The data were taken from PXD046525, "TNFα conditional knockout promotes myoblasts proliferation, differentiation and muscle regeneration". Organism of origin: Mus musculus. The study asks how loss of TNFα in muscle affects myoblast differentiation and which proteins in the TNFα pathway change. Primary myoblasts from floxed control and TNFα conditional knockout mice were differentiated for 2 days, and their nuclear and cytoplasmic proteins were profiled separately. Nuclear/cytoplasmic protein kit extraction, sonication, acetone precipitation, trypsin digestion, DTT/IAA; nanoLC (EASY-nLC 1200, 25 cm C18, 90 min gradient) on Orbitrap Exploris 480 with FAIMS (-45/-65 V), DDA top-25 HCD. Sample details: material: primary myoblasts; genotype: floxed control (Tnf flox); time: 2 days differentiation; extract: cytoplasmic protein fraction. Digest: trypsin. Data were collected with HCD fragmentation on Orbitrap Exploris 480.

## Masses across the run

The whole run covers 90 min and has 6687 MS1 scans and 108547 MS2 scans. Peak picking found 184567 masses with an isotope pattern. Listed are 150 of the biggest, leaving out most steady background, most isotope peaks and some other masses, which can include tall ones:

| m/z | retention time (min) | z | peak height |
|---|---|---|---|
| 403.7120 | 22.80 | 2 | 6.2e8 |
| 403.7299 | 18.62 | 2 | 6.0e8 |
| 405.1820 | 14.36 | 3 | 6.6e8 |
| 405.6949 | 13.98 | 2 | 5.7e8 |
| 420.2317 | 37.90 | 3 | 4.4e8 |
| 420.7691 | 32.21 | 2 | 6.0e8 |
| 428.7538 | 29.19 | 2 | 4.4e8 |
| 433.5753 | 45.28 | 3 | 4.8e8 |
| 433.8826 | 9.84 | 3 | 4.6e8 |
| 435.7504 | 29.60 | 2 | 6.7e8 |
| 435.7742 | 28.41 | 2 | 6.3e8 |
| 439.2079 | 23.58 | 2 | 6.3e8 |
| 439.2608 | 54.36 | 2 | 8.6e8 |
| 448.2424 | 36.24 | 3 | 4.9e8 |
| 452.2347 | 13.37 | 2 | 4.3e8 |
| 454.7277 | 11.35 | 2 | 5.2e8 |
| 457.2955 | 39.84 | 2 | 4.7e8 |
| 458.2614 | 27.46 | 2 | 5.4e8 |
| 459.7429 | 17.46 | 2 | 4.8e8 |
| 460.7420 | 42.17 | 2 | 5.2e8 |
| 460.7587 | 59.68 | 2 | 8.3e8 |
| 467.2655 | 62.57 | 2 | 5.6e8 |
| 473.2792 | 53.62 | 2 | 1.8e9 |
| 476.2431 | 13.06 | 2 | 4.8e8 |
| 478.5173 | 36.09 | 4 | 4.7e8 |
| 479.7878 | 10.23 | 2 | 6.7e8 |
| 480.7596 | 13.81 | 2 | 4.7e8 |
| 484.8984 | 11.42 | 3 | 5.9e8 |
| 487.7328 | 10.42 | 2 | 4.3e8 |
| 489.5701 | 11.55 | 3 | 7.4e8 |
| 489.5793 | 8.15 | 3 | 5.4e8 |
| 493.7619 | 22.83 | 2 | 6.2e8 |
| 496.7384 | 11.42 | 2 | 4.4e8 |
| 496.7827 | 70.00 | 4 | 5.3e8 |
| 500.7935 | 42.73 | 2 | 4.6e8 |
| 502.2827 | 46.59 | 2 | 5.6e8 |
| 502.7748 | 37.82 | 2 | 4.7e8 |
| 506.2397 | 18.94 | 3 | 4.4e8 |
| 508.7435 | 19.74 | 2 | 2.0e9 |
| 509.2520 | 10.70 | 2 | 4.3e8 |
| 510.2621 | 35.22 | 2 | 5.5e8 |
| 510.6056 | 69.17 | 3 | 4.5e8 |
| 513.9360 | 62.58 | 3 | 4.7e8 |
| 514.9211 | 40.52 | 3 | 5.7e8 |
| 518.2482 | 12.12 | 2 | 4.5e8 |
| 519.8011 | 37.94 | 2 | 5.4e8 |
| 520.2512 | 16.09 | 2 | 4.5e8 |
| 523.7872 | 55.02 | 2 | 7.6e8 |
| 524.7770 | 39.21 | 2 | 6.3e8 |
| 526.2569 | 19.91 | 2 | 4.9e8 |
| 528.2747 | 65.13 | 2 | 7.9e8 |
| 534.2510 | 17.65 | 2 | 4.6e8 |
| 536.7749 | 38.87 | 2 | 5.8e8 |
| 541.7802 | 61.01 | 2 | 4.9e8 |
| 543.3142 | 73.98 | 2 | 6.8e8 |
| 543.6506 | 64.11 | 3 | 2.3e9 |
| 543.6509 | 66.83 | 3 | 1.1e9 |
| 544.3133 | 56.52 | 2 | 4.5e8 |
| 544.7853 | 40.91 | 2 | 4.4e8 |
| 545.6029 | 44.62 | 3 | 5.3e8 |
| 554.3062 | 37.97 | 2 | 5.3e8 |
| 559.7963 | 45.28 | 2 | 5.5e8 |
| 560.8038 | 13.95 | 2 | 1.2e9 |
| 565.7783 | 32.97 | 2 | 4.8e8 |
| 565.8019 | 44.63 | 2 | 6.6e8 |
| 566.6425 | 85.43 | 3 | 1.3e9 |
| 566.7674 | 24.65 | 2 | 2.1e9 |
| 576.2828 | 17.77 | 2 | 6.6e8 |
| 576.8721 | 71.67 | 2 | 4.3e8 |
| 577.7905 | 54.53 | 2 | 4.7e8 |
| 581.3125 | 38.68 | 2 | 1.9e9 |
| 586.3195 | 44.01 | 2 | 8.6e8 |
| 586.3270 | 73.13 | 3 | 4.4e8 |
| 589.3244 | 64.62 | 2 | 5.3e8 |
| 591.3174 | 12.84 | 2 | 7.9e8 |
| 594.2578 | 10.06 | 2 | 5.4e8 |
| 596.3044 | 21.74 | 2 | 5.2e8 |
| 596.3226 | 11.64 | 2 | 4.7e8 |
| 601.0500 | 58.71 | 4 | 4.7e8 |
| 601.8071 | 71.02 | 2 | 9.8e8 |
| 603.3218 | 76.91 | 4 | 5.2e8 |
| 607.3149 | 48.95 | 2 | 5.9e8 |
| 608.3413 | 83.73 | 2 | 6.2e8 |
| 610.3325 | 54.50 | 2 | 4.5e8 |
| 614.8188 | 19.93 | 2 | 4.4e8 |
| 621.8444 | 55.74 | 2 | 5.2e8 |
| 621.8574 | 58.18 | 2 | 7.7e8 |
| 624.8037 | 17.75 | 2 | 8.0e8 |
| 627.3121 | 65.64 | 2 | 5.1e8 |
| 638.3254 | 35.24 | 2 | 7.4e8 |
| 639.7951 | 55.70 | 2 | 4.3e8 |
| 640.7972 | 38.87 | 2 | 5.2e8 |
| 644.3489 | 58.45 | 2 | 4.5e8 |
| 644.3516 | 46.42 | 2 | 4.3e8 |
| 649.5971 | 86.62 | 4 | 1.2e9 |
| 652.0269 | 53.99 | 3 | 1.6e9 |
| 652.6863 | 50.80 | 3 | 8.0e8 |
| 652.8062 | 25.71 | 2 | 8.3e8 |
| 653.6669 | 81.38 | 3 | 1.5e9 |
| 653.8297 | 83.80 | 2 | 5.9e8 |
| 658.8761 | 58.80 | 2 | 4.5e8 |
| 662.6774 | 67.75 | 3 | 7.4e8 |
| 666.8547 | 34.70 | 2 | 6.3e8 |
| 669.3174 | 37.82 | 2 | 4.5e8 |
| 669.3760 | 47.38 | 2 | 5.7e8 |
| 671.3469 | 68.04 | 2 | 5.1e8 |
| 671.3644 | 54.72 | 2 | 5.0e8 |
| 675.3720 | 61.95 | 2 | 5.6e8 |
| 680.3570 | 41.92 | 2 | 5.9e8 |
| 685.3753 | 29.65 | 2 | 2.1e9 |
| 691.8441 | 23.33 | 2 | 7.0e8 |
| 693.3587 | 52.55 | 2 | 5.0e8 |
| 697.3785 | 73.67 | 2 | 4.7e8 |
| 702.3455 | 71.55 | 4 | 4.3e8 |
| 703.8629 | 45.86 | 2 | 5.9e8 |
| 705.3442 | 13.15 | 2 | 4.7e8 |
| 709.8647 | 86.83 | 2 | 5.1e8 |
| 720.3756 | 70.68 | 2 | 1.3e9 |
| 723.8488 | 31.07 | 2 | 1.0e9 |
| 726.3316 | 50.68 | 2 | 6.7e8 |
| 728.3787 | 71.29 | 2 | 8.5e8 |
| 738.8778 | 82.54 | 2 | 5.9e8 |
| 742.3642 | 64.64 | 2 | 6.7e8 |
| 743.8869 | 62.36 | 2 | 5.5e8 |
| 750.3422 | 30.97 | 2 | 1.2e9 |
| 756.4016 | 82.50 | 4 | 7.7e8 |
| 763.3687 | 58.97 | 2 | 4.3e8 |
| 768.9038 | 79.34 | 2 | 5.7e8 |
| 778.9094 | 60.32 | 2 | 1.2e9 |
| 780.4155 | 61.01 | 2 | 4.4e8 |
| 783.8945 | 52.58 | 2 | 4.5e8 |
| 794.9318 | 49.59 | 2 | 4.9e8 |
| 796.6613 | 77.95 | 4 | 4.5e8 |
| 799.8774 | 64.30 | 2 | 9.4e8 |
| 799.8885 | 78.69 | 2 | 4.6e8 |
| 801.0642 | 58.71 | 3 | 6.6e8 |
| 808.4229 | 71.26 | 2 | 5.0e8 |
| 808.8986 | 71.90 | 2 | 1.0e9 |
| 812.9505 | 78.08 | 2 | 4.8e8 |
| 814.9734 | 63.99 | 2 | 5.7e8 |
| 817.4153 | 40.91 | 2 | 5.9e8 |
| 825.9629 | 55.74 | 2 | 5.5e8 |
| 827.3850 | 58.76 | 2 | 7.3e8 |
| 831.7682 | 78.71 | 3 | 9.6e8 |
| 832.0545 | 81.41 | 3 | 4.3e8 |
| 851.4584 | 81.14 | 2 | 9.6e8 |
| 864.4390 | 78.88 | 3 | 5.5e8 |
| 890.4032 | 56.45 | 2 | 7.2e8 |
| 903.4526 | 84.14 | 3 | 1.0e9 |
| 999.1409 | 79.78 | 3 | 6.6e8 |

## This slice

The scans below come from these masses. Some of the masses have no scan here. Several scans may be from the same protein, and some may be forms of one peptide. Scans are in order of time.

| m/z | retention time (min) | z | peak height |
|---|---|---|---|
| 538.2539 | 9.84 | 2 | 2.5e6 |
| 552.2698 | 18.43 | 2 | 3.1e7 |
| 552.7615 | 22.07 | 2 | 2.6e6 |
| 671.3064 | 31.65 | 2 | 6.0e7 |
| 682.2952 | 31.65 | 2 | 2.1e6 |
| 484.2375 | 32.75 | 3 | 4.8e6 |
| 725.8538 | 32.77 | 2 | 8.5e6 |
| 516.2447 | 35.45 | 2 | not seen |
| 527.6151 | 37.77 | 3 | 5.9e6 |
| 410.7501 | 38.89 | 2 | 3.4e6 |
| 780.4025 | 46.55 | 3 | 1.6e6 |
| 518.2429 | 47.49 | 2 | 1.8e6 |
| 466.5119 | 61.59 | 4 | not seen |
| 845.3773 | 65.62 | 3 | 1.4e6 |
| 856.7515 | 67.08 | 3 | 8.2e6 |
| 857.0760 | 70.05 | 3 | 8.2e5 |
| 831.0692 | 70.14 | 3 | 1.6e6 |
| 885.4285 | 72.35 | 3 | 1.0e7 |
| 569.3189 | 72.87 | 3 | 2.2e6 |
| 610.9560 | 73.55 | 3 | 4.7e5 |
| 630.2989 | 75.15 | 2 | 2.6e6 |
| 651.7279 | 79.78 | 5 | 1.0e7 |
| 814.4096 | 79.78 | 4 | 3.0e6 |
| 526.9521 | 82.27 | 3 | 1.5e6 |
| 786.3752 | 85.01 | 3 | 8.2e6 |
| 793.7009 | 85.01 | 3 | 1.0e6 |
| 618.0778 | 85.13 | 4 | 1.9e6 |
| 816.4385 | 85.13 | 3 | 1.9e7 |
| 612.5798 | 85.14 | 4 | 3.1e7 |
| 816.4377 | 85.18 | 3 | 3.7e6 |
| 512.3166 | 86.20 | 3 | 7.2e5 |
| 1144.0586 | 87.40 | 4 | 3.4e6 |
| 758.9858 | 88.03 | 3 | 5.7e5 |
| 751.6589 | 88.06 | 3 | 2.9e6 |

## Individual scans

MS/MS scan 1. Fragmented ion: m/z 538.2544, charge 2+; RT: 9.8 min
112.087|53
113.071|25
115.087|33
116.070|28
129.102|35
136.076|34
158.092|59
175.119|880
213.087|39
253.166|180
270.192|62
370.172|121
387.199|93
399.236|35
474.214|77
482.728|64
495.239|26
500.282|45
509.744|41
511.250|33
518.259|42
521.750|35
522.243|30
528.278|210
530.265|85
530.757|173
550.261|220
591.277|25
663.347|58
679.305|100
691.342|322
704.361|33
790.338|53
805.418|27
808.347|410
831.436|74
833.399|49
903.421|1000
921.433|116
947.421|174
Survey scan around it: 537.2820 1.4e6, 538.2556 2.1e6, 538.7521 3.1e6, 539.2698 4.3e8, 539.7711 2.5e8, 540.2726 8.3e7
Labelled peaks:
imm(R-NH3): 112.087
y1-NH3: 158.092
y1: 175.119
y5: 591.277
y6: 704.361
y7: 833.399
Plausible peptides:
* NQELEAESR (98%)

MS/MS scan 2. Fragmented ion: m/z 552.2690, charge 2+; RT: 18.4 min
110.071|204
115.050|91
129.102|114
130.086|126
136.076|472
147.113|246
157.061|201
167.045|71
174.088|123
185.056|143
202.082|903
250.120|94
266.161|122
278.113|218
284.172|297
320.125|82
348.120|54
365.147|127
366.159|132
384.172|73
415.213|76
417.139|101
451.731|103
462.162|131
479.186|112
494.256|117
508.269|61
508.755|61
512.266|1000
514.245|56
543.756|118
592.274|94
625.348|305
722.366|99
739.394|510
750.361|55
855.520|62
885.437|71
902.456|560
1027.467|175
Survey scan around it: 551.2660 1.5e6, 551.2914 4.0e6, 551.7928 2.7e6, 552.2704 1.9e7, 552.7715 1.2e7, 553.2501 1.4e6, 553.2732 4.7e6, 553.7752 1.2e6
Labelled peaks:
imm(H): 110.071
y1-H2O: 129.102
y1-NH3: 130.086
imm(Y): 136.076
y1: 147.113
a2: 174.088
b2-NH3: 185.056
b2: 202.082
internal NY-CO: 250.120
y2-H2O: 266.161
internal NY: 278.113
y2: 284.172
b3-NH3: 348.120
b3: 365.147
internal PMH: 366.159
y3: 415.213
y7(2+): 451.731
b4-NH3: 462.162
b4: 479.186
y4-H2O: 494.256
y8(2+): 508.755
y4: 512.266
precursor-NH3(2+): 543.756
b5: 592.274
y5: 625.348
y6-NH3: 722.366
y6: 739.394
y7-NH3: 885.437
y7: 902.456
Plausible peptides:
* SNYNLPMHK (99%)

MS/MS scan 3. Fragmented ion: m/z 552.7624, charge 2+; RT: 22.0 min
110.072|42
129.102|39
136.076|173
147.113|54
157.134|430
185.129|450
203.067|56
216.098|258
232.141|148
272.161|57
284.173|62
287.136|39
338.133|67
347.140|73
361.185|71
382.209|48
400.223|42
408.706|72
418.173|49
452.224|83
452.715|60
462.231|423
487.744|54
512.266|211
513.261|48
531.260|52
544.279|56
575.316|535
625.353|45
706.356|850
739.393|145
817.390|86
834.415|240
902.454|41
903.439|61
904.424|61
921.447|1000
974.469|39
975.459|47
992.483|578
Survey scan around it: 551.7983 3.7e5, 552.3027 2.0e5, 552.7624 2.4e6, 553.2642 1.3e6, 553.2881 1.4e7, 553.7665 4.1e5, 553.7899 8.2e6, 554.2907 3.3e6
Compared with scan 2, this peptide measures about 0.99 Da heavier. Shared peaks include scan 2's y1, y2, y4, y5, y6 and y7. Moved by the same mass: that scan's b2 to 203.067.
Labelled peaks:
imm(H): 110.072
y1-H2O: 129.102
imm(Y): 136.076
y1: 147.113
b2: 203.067
y2: 284.173
a3: 338.133
y4: 512.266
y5: 625.353
y6: 739.393
y7: 902.454
Plausible peptides:
* SN[Deamidated]YNLPMHK (85%)

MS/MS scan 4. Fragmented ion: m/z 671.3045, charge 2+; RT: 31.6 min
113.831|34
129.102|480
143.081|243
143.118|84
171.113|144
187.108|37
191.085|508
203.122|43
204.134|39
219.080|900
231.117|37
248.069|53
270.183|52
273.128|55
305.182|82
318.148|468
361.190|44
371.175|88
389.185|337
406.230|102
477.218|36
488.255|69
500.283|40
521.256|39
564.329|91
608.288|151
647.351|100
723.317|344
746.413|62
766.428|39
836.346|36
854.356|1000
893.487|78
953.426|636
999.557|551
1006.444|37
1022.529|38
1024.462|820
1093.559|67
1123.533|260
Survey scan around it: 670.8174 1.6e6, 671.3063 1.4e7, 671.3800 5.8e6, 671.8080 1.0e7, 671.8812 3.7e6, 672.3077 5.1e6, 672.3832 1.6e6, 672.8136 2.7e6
Labelled peaks:
y1-H2O: 129.102
internal VA-CO: 143.118
internal VA: 171.113
y2-NH3: 187.108
a2: 191.085
internal MV-CO: 203.122
y2: 204.134
b2: 219.080
internal MV: 231.117
internal VAV: 270.183
y3: 305.182
b3: 318.148
a4: 361.190
b4-H2O: 371.175
b4: 389.185
y4: 406.230
y9(2+): 477.218
b5: 488.255
y5: 521.256
y6: 608.288
y7: 723.317
y8-H2O: 836.346
y8: 854.356
y9: 953.426
y10-H2O: 1006.444
y10: 1024.462
y11: 1123.533
Plausible peptides:
* SMVAVMDSDTTGK (99%)
Further peaks fit a co-eluting peptide: SC[Carbamidomethyl]AEFVSGSQLR/2 at m/z 670.82, with b2 248.069, y6 647.351, y7 746.413, y8 893.487, y9 1022.529, y10 1093.559

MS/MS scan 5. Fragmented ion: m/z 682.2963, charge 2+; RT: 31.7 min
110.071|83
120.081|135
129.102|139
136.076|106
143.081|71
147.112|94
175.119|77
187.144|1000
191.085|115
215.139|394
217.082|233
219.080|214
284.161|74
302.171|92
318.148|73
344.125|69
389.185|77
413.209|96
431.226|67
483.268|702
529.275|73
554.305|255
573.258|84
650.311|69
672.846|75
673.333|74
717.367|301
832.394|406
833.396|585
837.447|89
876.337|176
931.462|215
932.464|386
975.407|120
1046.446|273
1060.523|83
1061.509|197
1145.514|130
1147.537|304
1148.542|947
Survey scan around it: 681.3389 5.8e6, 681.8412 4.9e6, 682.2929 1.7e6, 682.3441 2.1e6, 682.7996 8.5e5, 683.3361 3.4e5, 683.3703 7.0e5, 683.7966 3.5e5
Labelled peaks:
y1-H2O: 129.102
y1: 147.112
a2: 191.085
b2: 219.080
b3: 318.148
b4: 389.185
y11(2+): 573.258
y8: 876.337
y9: 975.407
y10: 1046.446
y11: 1145.514
Plausible peptides:
* SMVAVMDSDTTGK and a sodium ion in place of a proton (+21.982 Da), position not fixed by the fragments (40%)

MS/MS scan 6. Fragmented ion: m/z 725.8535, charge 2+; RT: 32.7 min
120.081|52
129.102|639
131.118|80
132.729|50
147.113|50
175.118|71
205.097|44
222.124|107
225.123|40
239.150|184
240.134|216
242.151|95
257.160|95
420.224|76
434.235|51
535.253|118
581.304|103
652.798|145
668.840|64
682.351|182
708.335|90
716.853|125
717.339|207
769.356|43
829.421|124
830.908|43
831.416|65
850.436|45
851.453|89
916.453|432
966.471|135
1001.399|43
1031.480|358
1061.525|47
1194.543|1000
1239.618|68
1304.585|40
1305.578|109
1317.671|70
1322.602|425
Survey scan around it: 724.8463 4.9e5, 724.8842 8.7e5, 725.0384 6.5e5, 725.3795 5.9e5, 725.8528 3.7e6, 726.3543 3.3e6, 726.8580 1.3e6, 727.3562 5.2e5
Labelled peaks:
imm(F): 120.081
y1: 175.118
b2-H2O: 239.150
b2-NH3: 240.134
b2: 257.160
b3: 420.224
y4: 434.235
b4: 535.253
y5: 581.304
y11-H2O(2+): 652.798
y6: 682.351
precursor-H2O(2+): 716.853
precursor-NH3(2+): 717.339
b6: 769.356
y7: 829.421
y8: 916.453
y9: 1031.480
y10: 1194.543
y11-H2O: 1304.585
y11-NH3: 1305.578
y11: 1322.602
Plausible peptides:
* KQYDSFTFTASR (99%)

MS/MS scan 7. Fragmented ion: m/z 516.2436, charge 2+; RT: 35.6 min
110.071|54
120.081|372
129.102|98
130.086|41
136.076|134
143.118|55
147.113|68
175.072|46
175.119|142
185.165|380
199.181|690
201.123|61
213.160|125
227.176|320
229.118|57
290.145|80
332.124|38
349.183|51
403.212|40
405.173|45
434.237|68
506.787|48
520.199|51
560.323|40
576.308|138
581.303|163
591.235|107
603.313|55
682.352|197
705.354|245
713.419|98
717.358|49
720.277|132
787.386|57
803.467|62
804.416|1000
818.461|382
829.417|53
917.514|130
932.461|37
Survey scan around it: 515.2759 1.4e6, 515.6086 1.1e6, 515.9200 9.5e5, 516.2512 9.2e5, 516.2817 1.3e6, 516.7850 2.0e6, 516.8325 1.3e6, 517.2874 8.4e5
Relative to scan 6, the neutral mass is about 419.22 Da lighter. Recurring here: scan 6's y1, y4, y5, y6 and y7.
Labelled peaks:
imm(F): 120.081
a2: 175.072
y1: 175.119
b3-H2O: 332.124
y4: 434.237
y5: 581.303
y6: 682.352
y7: 829.417
Plausible peptides:
* DSFTFTASR (95%)

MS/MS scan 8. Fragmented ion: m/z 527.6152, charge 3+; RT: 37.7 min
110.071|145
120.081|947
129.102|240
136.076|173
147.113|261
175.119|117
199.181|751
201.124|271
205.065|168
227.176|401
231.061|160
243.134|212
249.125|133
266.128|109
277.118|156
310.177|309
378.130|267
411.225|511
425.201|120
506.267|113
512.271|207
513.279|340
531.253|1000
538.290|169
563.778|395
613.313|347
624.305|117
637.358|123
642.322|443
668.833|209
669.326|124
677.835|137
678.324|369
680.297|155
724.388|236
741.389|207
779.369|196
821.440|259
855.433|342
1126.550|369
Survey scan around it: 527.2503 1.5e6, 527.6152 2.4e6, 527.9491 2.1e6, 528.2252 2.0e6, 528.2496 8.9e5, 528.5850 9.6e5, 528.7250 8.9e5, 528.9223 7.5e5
Labelled peaks:
imm(H): 110.071
y1-H2O: 129.102
y1: 147.113
a2: 199.181
b2: 227.176
internal LE: 243.134
y10(2+): 506.267
y5: 513.279
y11(2+): 563.778
y12(2+): 613.313
y6-H2O: 624.305
y6: 642.322
y13-H2O(2+): 668.833
y13-NH3(2+): 669.326
y13(2+): 677.835
y7: 741.389
y8: 855.433
y11: 1126.550
Plausible peptides:
* ILEVN[Deamidated]GVNVEGATHK (99%)

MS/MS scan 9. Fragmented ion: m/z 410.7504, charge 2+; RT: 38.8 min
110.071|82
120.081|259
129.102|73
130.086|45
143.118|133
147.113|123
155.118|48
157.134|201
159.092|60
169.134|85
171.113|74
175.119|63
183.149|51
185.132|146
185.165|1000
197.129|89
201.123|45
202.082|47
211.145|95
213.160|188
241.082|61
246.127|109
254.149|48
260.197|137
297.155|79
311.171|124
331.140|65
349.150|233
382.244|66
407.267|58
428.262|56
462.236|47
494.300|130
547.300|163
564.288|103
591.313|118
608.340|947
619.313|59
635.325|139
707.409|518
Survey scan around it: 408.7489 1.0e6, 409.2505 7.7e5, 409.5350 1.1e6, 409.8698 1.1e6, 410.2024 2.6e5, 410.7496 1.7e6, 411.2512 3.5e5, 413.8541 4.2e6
Labelled peaks:
imm(F): 120.081
y1-H2O: 129.102
y1-NH3: 130.086
y1: 147.113
a2: 185.165
internal NS: 202.082
b2: 213.160
y2: 260.197
internal NSF-H2O: 331.140
internal NSF: 349.150
y3: 407.267
internal NSFL: 462.236
y4: 494.300
y5-NH3: 591.313
y5: 608.340
y6: 707.409
Plausible peptides:
* LVNSFLK (99%)

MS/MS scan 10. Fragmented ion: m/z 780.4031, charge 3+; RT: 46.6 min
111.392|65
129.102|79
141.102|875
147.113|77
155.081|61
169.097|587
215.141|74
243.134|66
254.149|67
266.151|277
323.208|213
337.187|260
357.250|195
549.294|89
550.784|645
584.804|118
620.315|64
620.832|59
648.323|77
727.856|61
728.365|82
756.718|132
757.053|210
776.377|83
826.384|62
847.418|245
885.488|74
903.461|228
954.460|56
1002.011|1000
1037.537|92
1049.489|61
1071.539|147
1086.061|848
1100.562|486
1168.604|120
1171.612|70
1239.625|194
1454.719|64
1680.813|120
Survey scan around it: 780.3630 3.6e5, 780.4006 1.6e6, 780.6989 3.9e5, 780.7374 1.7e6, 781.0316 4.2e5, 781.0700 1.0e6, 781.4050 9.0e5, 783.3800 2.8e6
Labelled peaks:
y1-H2O: 129.102
a2: 141.102
y1: 147.113
internal PG: 155.081
b2: 169.097
internal PGV: 254.149
b3: 266.151
internal PPK: 323.208
b4: 337.187
y3: 357.250
y10(2+): 550.784
b12(2+): 584.804
b13(2+): 620.315
y5: 648.323
y14(2+): 727.856
y22(3+): 756.718
y22(3+) 13C: 757.053
y6: 776.377
y7: 847.418
b9: 885.488
y19(2+): 1002.011
y20(2+): 1037.537
y21(2+): 1086.061
y10: 1100.562
b12: 1168.604
y11: 1171.612
b13: 1239.625
y14: 1454.719
y16: 1680.813
Plausible peptides:
* APPAPPKPEPGEAPGVAQC[Carbamidomethyl]MPLK (99%)

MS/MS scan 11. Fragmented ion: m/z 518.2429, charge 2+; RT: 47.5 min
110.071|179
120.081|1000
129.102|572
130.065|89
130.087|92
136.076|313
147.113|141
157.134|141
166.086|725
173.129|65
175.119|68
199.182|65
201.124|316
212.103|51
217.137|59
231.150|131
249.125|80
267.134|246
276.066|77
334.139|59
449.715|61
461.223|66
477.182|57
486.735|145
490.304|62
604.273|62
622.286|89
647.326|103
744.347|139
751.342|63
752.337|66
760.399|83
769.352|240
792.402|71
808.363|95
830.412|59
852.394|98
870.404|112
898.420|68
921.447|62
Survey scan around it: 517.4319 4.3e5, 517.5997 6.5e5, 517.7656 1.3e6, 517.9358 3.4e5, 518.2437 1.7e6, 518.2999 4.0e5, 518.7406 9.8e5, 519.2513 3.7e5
Against scan 6, the neutral mass is about 415.22 Da lighter. Shared peaks include scan 6's b6. Shifted by that mass: scan 6's y5 to 166.086 (y1 here), y6 to 267.134 (y2 here).
Labelled peaks:
imm(F): 120.081
imm(Y): 136.076
y1: 166.086
y2-H2O: 249.125
y2: 267.134
b5-H2O: 604.273
b5: 622.286
b6-H2O: 751.342
b6: 769.352
b7-H2O: 852.394
b7: 870.404
Plausible peptides:
* KQYDSFTF (65%)

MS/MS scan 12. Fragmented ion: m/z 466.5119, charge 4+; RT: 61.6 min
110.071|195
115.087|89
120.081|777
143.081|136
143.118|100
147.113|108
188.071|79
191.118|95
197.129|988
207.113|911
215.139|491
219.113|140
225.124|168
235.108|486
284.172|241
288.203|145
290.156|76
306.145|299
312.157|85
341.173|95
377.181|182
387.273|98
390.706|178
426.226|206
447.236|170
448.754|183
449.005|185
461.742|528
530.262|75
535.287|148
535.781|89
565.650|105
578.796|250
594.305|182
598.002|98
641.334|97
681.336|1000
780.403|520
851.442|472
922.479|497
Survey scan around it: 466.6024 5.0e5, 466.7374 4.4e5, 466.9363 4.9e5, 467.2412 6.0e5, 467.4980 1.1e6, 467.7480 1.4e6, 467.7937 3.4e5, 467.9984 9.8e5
Labelled peaks: no assignments
Plausible peptides: not identified

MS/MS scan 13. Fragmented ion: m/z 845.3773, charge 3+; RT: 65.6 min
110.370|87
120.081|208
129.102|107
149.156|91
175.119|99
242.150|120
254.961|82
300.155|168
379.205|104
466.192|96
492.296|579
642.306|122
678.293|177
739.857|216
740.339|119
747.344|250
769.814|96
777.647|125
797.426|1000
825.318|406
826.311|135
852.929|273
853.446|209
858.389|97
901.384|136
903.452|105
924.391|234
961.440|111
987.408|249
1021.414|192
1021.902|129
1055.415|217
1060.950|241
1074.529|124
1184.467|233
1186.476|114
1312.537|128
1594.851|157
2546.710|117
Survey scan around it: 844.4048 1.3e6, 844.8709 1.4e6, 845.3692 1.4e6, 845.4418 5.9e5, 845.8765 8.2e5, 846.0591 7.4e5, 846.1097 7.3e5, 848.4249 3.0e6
Labelled peaks:
imm(F): 120.081
y1: 175.119
internal LGA: 242.150
b4: 379.205
y3: 466.192
b5: 492.296
b14(2+): 739.857
b8-H2O: 797.426
y6: 825.318
y7: 924.391
y17(2+): 1021.414
y8: 1055.415
b11: 1074.529
y9: 1184.467
y10: 1312.537
Plausible peptides:
* HLGAIPPESGDFQEMVC[Carbamidomethyl]QAC[Carbamidomethyl]MR via the M+1 peak (90%)

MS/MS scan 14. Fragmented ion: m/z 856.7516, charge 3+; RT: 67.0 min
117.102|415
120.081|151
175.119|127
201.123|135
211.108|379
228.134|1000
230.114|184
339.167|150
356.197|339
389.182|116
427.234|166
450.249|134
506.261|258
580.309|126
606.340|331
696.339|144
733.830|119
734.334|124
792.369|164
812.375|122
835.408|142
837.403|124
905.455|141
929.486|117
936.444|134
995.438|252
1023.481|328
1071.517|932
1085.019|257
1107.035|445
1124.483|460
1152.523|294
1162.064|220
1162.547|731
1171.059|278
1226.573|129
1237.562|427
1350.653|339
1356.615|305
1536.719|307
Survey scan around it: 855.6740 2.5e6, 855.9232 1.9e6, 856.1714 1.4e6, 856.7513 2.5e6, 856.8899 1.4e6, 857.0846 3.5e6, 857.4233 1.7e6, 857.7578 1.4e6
Labelled peaks:
imm(F): 120.081
y1: 175.119
b2-NH3: 211.108
b2: 228.134
b3-NH3: 339.167
b3: 356.197
b4: 427.234
y3: 450.249
y5: 606.340
internal PIEEHW: 792.369
y7: 835.408
y13(2+): 837.403
y8: 995.438
y17(2+): 1071.517
y18(2+): 1107.035
y9: 1124.483
y19-H2O(2+): 1162.064
y19-NH3(2+): 1162.547
y19(2+): 1171.059
y20-NH3(2+): 1226.573
y10: 1237.562
y11: 1350.653
y12: 1536.719
Plausible peptides:
* VQQAPIEEHWIIEC[Carbamidomethyl]NDGVFQR (99%)
Further peaks fit a co-eluting peptide: EVQGFESSTFSGYFK/2 at m/z 856.89, with y8 936.444, y9 1023.481, y10 1152.523, y12 1356.615

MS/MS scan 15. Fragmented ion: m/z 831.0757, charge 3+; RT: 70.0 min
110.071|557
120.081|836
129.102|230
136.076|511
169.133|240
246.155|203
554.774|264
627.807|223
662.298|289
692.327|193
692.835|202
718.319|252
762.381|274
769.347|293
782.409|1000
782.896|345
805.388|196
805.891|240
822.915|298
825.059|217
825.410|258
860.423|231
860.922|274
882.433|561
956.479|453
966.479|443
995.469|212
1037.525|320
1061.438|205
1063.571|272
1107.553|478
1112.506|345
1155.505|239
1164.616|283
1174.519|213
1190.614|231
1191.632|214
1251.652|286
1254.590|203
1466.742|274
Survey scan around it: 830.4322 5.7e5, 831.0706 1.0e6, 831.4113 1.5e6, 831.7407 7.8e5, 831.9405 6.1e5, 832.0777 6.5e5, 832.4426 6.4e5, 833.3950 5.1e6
Labelled peaks:
imm(H): 110.071
imm(F): 120.081
y10(2+): 554.774
b13(2+): 627.807
b14(2+): 692.327
y12(2+): 692.835
y6: 762.381
b8: 769.347
y15(2+): 805.388
y15(2+) 13C: 805.891
precursor-H2O(3+): 825.059
precursor-NH3(3+): 825.410
b9: 882.433
y8: 966.479
y9: 1037.525
b12: 1107.553
b13: 1254.590
Plausible peptides:
* SGTIGSHELPGAFEAAGFHLNEHL (90%)

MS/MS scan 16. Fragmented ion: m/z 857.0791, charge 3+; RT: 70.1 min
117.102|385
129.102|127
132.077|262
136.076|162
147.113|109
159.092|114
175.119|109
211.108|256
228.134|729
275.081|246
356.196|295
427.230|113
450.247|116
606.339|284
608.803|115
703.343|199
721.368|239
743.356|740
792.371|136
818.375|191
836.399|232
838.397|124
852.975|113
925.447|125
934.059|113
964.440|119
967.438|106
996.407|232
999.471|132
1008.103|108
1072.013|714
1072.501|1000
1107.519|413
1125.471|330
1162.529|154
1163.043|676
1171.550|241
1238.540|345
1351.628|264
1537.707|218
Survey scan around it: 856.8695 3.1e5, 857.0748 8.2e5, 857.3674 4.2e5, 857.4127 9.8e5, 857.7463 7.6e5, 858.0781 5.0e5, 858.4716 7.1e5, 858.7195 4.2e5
Compared with scan 14, this peptide measures about 0.98 Da heavier. Shared peaks include scan 14's b2, b3, b4, y1, y3 and y5. Moved by the same mass: scan 14's y7 to 836.399, y8 to 996.407, y9 to 1125.471, y10 to 1238.540, y11 to 1351.628.
Labelled peaks:
imm(W): 159.092
y1: 175.119
b2-NH3: 211.108
b2: 228.134
b3: 356.196
b4: 427.230
y3: 450.247
y5: 606.339
y6-H2O: 703.343
y6: 721.368
internal PIEEHW: 792.371
y7-H2O: 818.375
y7: 836.399
y8: 996.407
y17(2+): 1072.013
y18(2+): 1107.519
y9: 1125.471
y19-H2O(2+): 1162.529
y19-NH3(2+): 1163.043
y19(2+): 1171.550
y10: 1238.540
y11: 1351.628
y12: 1537.707
Plausible peptides:
* VQQAPIEEHWIIEC[Carbamidomethyl]N[Deamidated]DGVFQR (99%)

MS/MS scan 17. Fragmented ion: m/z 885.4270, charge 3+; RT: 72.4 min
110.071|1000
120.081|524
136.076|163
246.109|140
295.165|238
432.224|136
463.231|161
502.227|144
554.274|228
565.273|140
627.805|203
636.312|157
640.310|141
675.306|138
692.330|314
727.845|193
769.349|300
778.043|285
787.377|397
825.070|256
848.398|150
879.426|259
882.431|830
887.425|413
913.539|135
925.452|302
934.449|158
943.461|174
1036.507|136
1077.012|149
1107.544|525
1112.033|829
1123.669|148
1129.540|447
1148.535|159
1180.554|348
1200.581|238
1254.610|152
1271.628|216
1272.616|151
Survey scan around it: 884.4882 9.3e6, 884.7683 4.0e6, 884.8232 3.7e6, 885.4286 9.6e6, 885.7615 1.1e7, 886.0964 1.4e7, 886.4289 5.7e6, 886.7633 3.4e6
Compared with scan 15, the neutral mass is about 163.05 Da heavier. The peaks in common include that scan's b8, b9, b12, b13, b13(2+) and b14(2+). Moved by the same mass, divided by the ion's charge: scan 15's y6 to 925.452 (y7 here), y8 to 1129.540 (y9 here), y9 to 1200.581 (y10 here), y10(2+) to 636.312 (y11(2+) here).
Labelled peaks:
imm(H): 110.071
imm(F): 120.081
imm(Y): 136.076
b3: 246.109
y2: 295.165
y3: 432.224
y7(2+): 463.231
internal PGAFE: 502.227
b12(2+): 554.274
y9(2+): 565.273
b13(2+): 627.805
y11(2+): 636.312
b7: 640.310
y5: 675.306
b14(2+): 692.330
b15(2+): 727.845
b8: 769.349
precursor-H2O(3+): 879.426
b9: 882.431
y7: 925.452
y17-H2O(2+): 934.449
y17(2+): 943.461
b11: 1036.507
b12: 1107.544
b22(2+): 1112.033
y9: 1129.540
y21(2+): 1148.535
b23(2+): 1180.554
y10: 1200.581
b13: 1254.610
y11: 1271.628
Plausible peptides:
* SGTIGSHELPGAFEAAGFHLNEHLY (99%)

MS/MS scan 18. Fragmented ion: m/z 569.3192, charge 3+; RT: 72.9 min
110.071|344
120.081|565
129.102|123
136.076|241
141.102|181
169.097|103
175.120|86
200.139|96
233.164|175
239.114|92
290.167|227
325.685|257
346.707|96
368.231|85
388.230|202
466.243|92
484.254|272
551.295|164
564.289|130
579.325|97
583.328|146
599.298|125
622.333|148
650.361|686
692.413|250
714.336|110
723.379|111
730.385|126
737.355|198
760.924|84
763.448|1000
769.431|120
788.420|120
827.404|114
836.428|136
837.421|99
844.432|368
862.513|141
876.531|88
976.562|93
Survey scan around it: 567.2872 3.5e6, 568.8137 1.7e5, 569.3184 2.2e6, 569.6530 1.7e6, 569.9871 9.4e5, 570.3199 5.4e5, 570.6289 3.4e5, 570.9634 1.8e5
Labelled peaks:
imm(H): 110.071
imm(F): 120.081
a2: 141.102
b2: 169.097
internal HT: 239.114
b6(2+): 325.685
y4-H2O: 466.243
y4: 484.254
internal PIRPD: 579.325
y5: 583.328
b6: 650.361
internal PIRPDI: 692.413
y6: 730.385
y13-NH3(2+): 760.924
b7: 763.448
y13(2+): 769.431
y7-NH3: 827.404
y7: 844.432
b8: 862.513
b9: 976.562
Plausible peptides:
* APIRPDIVNFVHTNL (99%)

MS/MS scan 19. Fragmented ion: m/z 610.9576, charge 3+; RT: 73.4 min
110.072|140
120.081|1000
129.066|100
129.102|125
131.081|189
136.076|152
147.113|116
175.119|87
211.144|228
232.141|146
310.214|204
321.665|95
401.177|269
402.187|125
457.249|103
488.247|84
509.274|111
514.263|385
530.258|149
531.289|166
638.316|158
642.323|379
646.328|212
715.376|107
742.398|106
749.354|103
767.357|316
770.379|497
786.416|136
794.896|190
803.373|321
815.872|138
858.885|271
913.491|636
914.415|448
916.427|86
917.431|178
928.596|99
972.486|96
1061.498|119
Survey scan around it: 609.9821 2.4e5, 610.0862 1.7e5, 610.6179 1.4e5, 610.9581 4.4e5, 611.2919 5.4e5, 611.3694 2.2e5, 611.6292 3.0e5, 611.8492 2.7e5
Labelled peaks:
imm(F): 120.081
y1-H2O: 129.102
y1: 147.113
b5(2+): 321.665
b3: 401.177
y4: 509.274
b4: 514.263
y5: 638.316
b5: 642.323
y6-H2O: 749.354
y6: 767.357
b6: 770.379
y8: 1061.498
Plausible peptides:
* REDIQQFFEEFQSK (90%)

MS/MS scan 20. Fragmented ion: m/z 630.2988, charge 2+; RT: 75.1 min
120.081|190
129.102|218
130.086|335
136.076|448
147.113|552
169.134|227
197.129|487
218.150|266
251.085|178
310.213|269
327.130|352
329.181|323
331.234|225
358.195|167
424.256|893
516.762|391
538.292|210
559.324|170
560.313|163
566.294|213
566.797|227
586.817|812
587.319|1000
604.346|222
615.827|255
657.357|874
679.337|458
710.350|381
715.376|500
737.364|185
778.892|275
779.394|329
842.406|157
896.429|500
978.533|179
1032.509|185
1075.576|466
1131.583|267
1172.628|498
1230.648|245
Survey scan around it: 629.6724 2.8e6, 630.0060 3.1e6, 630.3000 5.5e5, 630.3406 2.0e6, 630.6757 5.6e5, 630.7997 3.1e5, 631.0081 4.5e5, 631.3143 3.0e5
Labelled peaks:
imm(F): 120.081
b2: 251.085
y6: 710.350
y7: 896.429
Plausible peptides:
* FCIWTESAFR (75%)

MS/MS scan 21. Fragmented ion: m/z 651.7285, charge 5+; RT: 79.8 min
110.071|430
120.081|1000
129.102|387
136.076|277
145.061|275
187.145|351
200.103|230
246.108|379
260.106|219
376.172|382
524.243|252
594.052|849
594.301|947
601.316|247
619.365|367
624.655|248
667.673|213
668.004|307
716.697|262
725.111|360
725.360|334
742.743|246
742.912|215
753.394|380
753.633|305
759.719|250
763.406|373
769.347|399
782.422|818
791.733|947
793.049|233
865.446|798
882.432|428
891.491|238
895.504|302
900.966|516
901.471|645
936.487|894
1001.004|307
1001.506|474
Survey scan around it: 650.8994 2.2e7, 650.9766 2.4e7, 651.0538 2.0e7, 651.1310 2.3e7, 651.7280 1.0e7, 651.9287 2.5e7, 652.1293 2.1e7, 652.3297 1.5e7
Relative to scan 17, this peptide measures about 600.35 Da heavier. Recurring here: that scan's b3, b8 and b9. Moved by the same mass, divided by the ion's charge: that scan's y2 to 895.504 (y7 here), y7(2+) to 763.406 (y12(2+) here), y9(2+) to 865.446 (y14(2+) here), y11(2+) to 936.487 (y16(2+) here).
Labelled peaks:
imm(H): 110.071
imm(F): 120.081
imm(Y): 136.076
b2: 145.061
internal AAG: 200.103
b3: 246.108
b8-H2O(2+): 376.172
y5: 619.365
y16(3+): 624.655
y17(3+): 667.673
y17(3+) 13C: 668.004
y18(3+): 716.697
y12(2+): 763.406
b8: 769.347
y6: 782.422
y21(3+): 791.733
y14(2+): 865.446
b9: 882.432
y7: 895.504
y15(2+): 900.966
y15(2+) 13C: 901.471
y16(2+): 936.487
y17(2+): 1001.004
y17(2+) 13C: 1001.506
Plausible peptides:
* SGTIGSHELPGAFEAAGFHLNEHLYSMIIR (90%)

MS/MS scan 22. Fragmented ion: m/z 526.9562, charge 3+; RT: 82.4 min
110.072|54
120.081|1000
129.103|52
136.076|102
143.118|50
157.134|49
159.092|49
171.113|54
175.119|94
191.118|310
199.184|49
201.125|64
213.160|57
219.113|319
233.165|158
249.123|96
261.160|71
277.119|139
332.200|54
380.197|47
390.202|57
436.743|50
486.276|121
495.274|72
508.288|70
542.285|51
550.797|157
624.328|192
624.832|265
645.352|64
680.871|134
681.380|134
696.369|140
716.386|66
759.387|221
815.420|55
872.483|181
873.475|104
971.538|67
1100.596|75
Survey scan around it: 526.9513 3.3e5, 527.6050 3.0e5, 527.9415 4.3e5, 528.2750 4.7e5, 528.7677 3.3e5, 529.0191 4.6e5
Labelled peaks:
imm(H): 110.072
imm(F): 120.081
y1: 175.119
a2: 191.118
internal VI: 213.160
b2: 219.113
internal LF-CO: 233.165
internal FE-CO: 249.123
internal LF: 261.160
internal FE: 277.119
b3: 332.200
y6(2+): 380.197
internal LFE: 390.202
y7(2+): 436.743
y8(2+): 486.276
y4: 508.288
y9-NH3(2+): 542.285
y9(2+): 550.797
y10(2+): 624.328
y10(2+) 13C: 624.832
y5: 645.352
y11(2+): 680.871
y12(2+): 716.386
y6: 759.387
y7: 872.483
y8: 971.538
y9: 1100.596
Plausible peptides:
* FALFEVINHSFVR (90%)

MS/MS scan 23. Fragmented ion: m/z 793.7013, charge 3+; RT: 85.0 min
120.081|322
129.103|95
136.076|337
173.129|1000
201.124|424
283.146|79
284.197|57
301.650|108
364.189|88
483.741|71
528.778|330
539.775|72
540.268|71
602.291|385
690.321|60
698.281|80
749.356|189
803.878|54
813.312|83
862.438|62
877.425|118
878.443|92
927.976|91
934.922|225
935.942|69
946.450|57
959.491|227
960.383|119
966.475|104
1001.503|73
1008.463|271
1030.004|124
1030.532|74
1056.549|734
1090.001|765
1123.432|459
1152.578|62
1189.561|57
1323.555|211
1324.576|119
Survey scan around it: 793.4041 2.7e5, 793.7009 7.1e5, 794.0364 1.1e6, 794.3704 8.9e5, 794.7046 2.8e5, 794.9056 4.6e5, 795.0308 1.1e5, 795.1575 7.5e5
Labelled peaks:
imm(F): 120.081
imm(Y): 136.076
a2: 173.129
b2: 201.124
y5(2+): 301.650
b3: 364.189
y9(2+): 528.778
y5: 602.291
y12(2+): 690.321
y6: 749.356
y14(2+): 803.878
y7: 862.438
y15(2+): 877.425
y16(2+): 934.922
y8: 959.491
y17(2+): 1008.463
y9: 1056.549
y18(2+): 1090.001
b11: 1323.555
Plausible peptides:
* TVYFDFQVGEDPPLFPSENR plus a sodium ion in place of a proton (+21.982 Da), site not determined (90%)

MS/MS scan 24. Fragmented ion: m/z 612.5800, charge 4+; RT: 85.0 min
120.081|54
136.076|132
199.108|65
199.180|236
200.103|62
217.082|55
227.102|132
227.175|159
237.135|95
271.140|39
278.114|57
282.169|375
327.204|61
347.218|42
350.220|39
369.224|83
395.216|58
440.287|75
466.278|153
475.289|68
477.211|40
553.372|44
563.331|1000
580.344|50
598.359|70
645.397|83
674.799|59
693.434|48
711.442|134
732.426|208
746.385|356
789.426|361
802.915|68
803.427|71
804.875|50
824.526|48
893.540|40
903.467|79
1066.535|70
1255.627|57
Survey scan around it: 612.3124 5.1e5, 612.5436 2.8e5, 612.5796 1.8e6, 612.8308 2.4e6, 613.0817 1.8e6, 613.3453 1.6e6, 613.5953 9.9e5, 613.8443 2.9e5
Labelled peaks:
imm(Y): 136.076
internal PE-CO: 199.108
a2: 199.180
internal AQ: 200.103
internal SE: 217.082
internal PE: 227.102
b2: 227.175
internal AAQ: 271.140
internal YN: 278.114
y5(2+): 282.169
internal LGGV: 327.204
y3: 369.224
y7(2+): 395.216
b5: 440.287
y4: 466.278
internal AQYN: 477.211
b6: 553.372
y5: 563.331
b8-H2O: 693.434
b8: 711.442
y7: 789.426
b9: 824.526
b10-H2O: 893.540
y8: 903.467
y9: 1066.535
Plausible peptides:
* ILGGVISAISEAAAQYNPEPPPPR (90%)

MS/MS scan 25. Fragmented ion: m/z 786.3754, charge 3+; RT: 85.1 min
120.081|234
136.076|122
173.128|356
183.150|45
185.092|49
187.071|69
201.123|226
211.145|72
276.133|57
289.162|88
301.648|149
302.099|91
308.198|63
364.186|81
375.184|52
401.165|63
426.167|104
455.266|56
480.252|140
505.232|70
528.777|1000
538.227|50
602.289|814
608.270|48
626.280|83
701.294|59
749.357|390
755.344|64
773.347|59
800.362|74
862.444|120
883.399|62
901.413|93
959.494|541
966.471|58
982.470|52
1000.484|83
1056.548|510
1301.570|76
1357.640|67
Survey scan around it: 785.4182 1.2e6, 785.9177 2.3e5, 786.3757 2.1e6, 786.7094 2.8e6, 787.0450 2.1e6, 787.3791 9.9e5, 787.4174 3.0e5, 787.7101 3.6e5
Against scan 23, the neutral mass is about 21.98 Da lighter. Shared peaks include that scan's b3, y5, y5(2+), y6, y7, y8, y9 and y9(2+). Moved by the same mass: scan 23's b11 to 1301.570.
Labelled peaks:
imm(F): 120.081
imm(Y): 136.076
a2: 173.128
internal PL-CO: 183.150
internal PS: 185.092
internal GE: 187.071
b2: 201.123
internal PL: 211.145
internal FQ: 276.133
y2: 289.162
y5(2+): 301.648
internal GED: 302.099
internal PPL: 308.198
b3: 364.186
y6(2+): 375.184
internal VGED: 401.165
internal YFD: 426.167
internal PPLF: 455.266
y8(2+): 480.252
y4: 505.232
y9(2+): 528.777
internal FDFQ: 538.227
y5: 602.289
b5-H2O: 608.270
b5: 626.280
y6: 749.357
b6-H2O: 755.344
b6: 773.347
y7: 862.444
b7-H2O: 883.399
b7: 901.413
y8: 959.494
b8-H2O: 982.470
b8: 1000.484
y9: 1056.548
b11: 1301.570
y12: 1357.640
Plausible peptides:
* TVYFDFQVGEDPPLFPSENR (99%)

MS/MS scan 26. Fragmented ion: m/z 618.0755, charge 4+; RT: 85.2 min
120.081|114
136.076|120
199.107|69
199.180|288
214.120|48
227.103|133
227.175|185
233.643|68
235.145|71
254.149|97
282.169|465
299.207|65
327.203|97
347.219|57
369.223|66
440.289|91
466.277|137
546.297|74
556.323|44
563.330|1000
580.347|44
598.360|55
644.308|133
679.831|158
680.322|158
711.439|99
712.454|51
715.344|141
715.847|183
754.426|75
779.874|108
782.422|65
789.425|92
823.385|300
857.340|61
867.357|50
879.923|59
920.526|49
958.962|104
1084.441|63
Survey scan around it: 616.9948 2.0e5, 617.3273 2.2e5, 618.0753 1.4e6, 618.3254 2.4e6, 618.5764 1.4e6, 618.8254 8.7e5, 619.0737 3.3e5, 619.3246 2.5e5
Against scan 24, the neutral mass is about 21.98 Da heavier. Recurring here: scan 24's b2, b5, b8, y3, y4, y5 and y5(2+).
Labelled peaks:
imm(Y): 136.076
a2: 199.180
internal GGV: 214.120
b2: 227.175
y4(2+): 233.643
y5(2+): 282.169
internal LGGV: 327.203
y3: 369.223
b5: 440.289
y4: 466.277
y5-NH3: 546.297
y5: 563.330
y11(2+): 644.308
y12(2+): 679.831
b8: 711.439
y13(2+): 715.344
y13(2+) 13C: 715.847
y14(2+): 779.874
y15(2+): 823.385
y16(2+): 879.923
y18(2+): 958.962
Plausible peptides:
* ILGGVISAISEAAAQYNPEPPPPR + a sodium ion in place of a proton (+21.982 Da) (site open) (90%)

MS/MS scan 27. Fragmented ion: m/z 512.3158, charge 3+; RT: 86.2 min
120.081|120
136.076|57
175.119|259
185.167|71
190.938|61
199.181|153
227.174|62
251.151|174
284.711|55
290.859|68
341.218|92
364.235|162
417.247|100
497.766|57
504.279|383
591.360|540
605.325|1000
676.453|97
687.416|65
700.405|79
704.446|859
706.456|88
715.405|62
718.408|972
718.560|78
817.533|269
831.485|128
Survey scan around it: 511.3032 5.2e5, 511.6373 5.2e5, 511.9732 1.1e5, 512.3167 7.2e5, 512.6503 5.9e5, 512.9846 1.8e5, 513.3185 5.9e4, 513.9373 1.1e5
Labelled peaks:
y1: 175.119
internal IL-CO: 199.181
internal IL: 227.174
b2: 251.151
internal ILN: 341.218
b3: 364.235
y3: 417.247
y4: 504.279
b5: 591.360
y5: 605.325
a6: 676.453
b6-NH3: 687.416
y6-H2O: 700.405
b6: 704.446
y6: 718.408
b7: 817.533
y7: 831.485
Plausible peptides:
* IHILNLLITSLER (99%)

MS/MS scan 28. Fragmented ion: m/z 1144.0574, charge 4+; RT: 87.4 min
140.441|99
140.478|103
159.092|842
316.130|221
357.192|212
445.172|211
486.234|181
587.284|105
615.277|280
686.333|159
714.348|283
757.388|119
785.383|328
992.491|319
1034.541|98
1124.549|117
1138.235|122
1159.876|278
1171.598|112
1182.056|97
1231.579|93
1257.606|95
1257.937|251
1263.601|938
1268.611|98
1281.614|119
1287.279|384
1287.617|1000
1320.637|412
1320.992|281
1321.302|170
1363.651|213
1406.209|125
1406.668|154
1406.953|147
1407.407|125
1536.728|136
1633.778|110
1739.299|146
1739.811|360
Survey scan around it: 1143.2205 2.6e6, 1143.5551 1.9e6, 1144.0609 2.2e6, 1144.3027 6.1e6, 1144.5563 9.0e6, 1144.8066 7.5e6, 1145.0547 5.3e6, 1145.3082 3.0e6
Labelled peaks:
imm(W): 159.092
internal WE: 316.130
b3: 357.192
internal WEE: 445.172
b4: 486.234
a5: 587.284
b5: 615.277
b6: 714.348
a7: 757.388
b7: 785.383
y16(2+): 992.491
y8: 1034.541
y18(2+): 1124.549
y29(3+): 1159.876
y9: 1171.598
y19(2+): 1182.056
y20(2+): 1263.601
y33(3+): 1287.279
y33(3+) 13C: 1287.617
y29(2+): 1739.299
y29(2+) 13C: 1739.811
Plausible peptides:
* GLWEEVAPTLPDGHFDGILYDTYPLSEEAWHTHQFNFIK (90%)

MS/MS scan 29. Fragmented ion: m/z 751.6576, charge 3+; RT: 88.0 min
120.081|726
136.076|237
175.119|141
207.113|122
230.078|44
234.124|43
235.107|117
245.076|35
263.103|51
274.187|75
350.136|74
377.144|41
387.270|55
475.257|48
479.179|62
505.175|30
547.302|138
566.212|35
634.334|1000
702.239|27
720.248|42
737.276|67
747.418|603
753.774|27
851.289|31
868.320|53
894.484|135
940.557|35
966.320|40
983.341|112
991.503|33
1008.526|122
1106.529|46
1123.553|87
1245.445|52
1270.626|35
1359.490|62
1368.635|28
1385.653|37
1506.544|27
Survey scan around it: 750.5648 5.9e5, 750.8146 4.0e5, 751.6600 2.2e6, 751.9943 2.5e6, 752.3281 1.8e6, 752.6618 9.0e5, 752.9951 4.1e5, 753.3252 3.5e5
Labelled peaks:
imm(F): 120.081
imm(Y): 136.076
y1: 175.119
a2: 207.113
internal DN: 230.078
b2: 235.107
internal DE: 245.076
internal DF: 263.103
y2: 274.187
b3: 350.136
internal FDN: 377.144
y3: 387.270
b4: 479.179
y4: 547.302
b5: 566.212
y5: 634.334
b7-NH3: 720.248
b7: 737.276
y6: 747.418
b8-NH3: 851.289
b8: 868.320
y7: 894.484
b9-NH3: 966.320
b9: 983.341
y8-NH3: 991.503
y8: 1008.526
y9-NH3: 1106.529
y9: 1123.553
b11: 1245.445
y10: 1270.626
b12: 1359.490
y11-NH3: 1368.635
y11: 1385.653
b13: 1506.544
Plausible peptides:
* YADESGNMDFDNFISC[Carbamidomethyl]LVR (99%)

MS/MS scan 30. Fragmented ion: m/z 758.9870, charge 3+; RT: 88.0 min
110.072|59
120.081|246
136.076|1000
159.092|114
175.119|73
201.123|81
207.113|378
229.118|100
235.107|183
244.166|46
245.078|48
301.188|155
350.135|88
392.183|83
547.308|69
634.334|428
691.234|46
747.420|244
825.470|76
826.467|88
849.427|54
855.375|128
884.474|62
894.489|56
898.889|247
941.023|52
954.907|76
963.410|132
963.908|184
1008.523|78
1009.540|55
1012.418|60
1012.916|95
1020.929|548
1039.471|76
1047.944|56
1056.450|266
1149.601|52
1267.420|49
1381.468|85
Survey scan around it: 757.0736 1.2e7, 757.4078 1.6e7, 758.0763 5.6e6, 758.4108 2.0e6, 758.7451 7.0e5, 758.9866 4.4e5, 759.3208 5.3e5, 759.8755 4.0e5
Compared with scan 29, this peptide measures about 21.99 Da heavier. Recurring here: that scan's b2, b3, y1, y4, y5, y6, y7 and y8. Moved by the same mass: that scan's b11 to 1267.420, b12 to 1381.468.
Labelled peaks:
imm(F): 120.081
imm(Y): 136.076
y1: 175.119
internal IS: 201.123
a2: 207.113
b2: 235.107
internal DE: 245.078
b3: 350.135
y4: 547.308
y5: 634.334
y6: 747.420
y14(2+): 855.375
y7: 894.489
y15(2+): 898.889
y16-NH3(2+): 954.907
y16(2+): 963.410
y16(2+) 13C: 963.908
y8: 1008.523
y17-NH3(2+): 1012.418
y17-NH3(2+) 13C: 1012.916
y17(2+): 1020.929
y18-NH3(2+): 1047.944
y18(2+): 1056.450
b11: 1267.420
b12: 1381.468
Plausible peptides:
* YADESGNMDFDNFISC[Carbamidomethyl]LVR with a sodium ion in place of a proton (+21.982 Da) (unlocalised) (90%)

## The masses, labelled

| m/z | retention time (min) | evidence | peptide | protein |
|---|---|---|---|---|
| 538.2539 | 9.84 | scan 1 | NQELEAESR | Cux1 |
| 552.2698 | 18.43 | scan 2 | SNYNLPMHK | Rpl4 |
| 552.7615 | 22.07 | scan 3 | SN[Deamidated]YNLPMHK | Rpl4 |
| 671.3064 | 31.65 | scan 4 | SMVAVMDSDTTGK | Capns1 |
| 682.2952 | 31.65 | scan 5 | SMVAVMDSDTTGK with a sodium ion in place of a proton (+21.982 Da); the site is not settled (only a guess) | Capns1, if the peptide is right |
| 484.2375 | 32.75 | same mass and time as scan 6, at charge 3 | KQYDSFTFTASR | Tmed7 |
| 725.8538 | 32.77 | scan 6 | KQYDSFTFTASR | Tmed7 |
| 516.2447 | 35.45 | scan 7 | DSFTFTASR | Tmed7 |
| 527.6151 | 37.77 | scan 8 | ILEVN[Deamidated]GVNVEGATHK | Snx27 |
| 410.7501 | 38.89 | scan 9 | LVNSFLK | Capns1 |
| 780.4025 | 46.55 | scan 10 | APPAPPKPEPGEAPGVAQC[Carbamidomethyl]MPLK | Erf |
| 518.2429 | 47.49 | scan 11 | KQYDSFTF (uncertain) | Tmed7, if the peptide is right |
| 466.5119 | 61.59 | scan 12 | not assigned | - |
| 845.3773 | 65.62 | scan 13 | HLGAIPPESGDFQEMVC[Carbamidomethyl]QAC[Carbamidomethyl]MR via the M+1 peak | Ubr7 |
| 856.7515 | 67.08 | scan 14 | VQQAPIEEHWIIEC[Carbamidomethyl]NDGVFQR | Gamt |
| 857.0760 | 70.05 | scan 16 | VQQAPIEEHWIIEC[Carbamidomethyl]N[Deamidated]DGVFQR | Gamt |
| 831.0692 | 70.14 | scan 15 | SGTIGSHELPGAFEAAGFHLNEHL | Capns1 |
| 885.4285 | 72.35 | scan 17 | SGTIGSHELPGAFEAAGFHLNEHLY | Capns1 |
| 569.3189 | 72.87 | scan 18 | APIRPDIVNFVHTNL | Rpl4 |
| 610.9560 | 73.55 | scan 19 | REDIQQFFEEFQSK | Ubr7 |
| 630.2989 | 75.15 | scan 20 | FCIWTESAFR (uncertain) | Rpl4, if the peptide is right |
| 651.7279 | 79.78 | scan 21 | SGTIGSHELPGAFEAAGFHLNEHLYSMIIR | Capns1 |
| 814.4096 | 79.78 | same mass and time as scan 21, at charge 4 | SGTIGSHELPGAFEAAGFHLNEHLYSMIIR | Capns1 |
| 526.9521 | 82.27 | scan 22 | FALFEVINHSFVR | Snx27 |
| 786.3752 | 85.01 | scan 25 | TVYFDFQVGEDPPLFPSENR | Tmed7 |
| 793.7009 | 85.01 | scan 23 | TVYFDFQVGEDPPLFPSENR and a sodium ion in place of a proton (+21.982 Da), position not fixed by the fragments | Tmed7 |
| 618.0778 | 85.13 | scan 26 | ILGGVISAISEAAAQYNPEPPPPR + a sodium ion in place of a proton (+21.982 Da) (site open) | Capns1 |
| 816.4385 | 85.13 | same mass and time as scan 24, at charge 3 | ILGGVISAISEAAAQYNPEPPPPR | Capns1 |
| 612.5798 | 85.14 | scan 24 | ILGGVISAISEAAAQYNPEPPPPR | Capns1 |
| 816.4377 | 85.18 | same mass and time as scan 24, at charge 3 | ILGGVISAISEAAAQYNPEPPPPR | Capns1 |
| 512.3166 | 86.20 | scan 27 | IHILNLLITSLER | Nup205 |
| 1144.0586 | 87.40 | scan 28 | GLWEEVAPTLPDGHFDGILYDTYPLSEEAWHTHQFNFIK | Gamt |
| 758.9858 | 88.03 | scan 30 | YADESGNMDFDNFISC[Carbamidomethyl]LVR, carrying a sodium ion in place of a proton (+21.982 Da) at an undetermined site | Capns1 |
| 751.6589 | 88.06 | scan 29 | YADESGNMDFDNFISC[Carbamidomethyl]LVR | Capns1 |

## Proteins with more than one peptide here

- Scans 2, 3 and 18: 2 peptides of Large ribosomal subunit protein uL4 (Rpl4, Q9D8E6). These scans cover residues 30-44 and 275-283 of its 419 residues. Scan 20 may belong here too.
- Scans 4, 9, 15, 17, 21, 24, 26, 29 and 30: 7 peptides of Calpain small subunit 1 (Capns1, O88456). These scans cover residues 3-9, 61-84, 146-158, 186-215 and 217-235 of its 268 residues. Scan 5 may belong here too.
- Scans 6, 7, 23 and 25: 3 peptides of Transmembrane emp24 domain-containing protein 7 (Tmed7, D3YZZ5). These scans cover residues 91-102 and 121-140 of its 224 residues. Scan 11 may belong here too.
- Scans 8 and 22: 2 peptides of Sorting nexin-27 (Snx27, Q3UHD6). These scans cover residues 99-113 and 316-328 of its 539 residues.
- Scans 13 and 19: 2 peptides of Putative E3 ubiquitin-protein ligase UBR7 (Ubr7, Q8BU04). These scans cover residues 166-187 and 399-412 of its 425 residues.
- Scans 14, 16 and 28: 2 peptides of Guanidinoacetate N-methyltransferase (Gamt, O35969). These scans cover residues 78-98 and 115-153 of its 236 residues.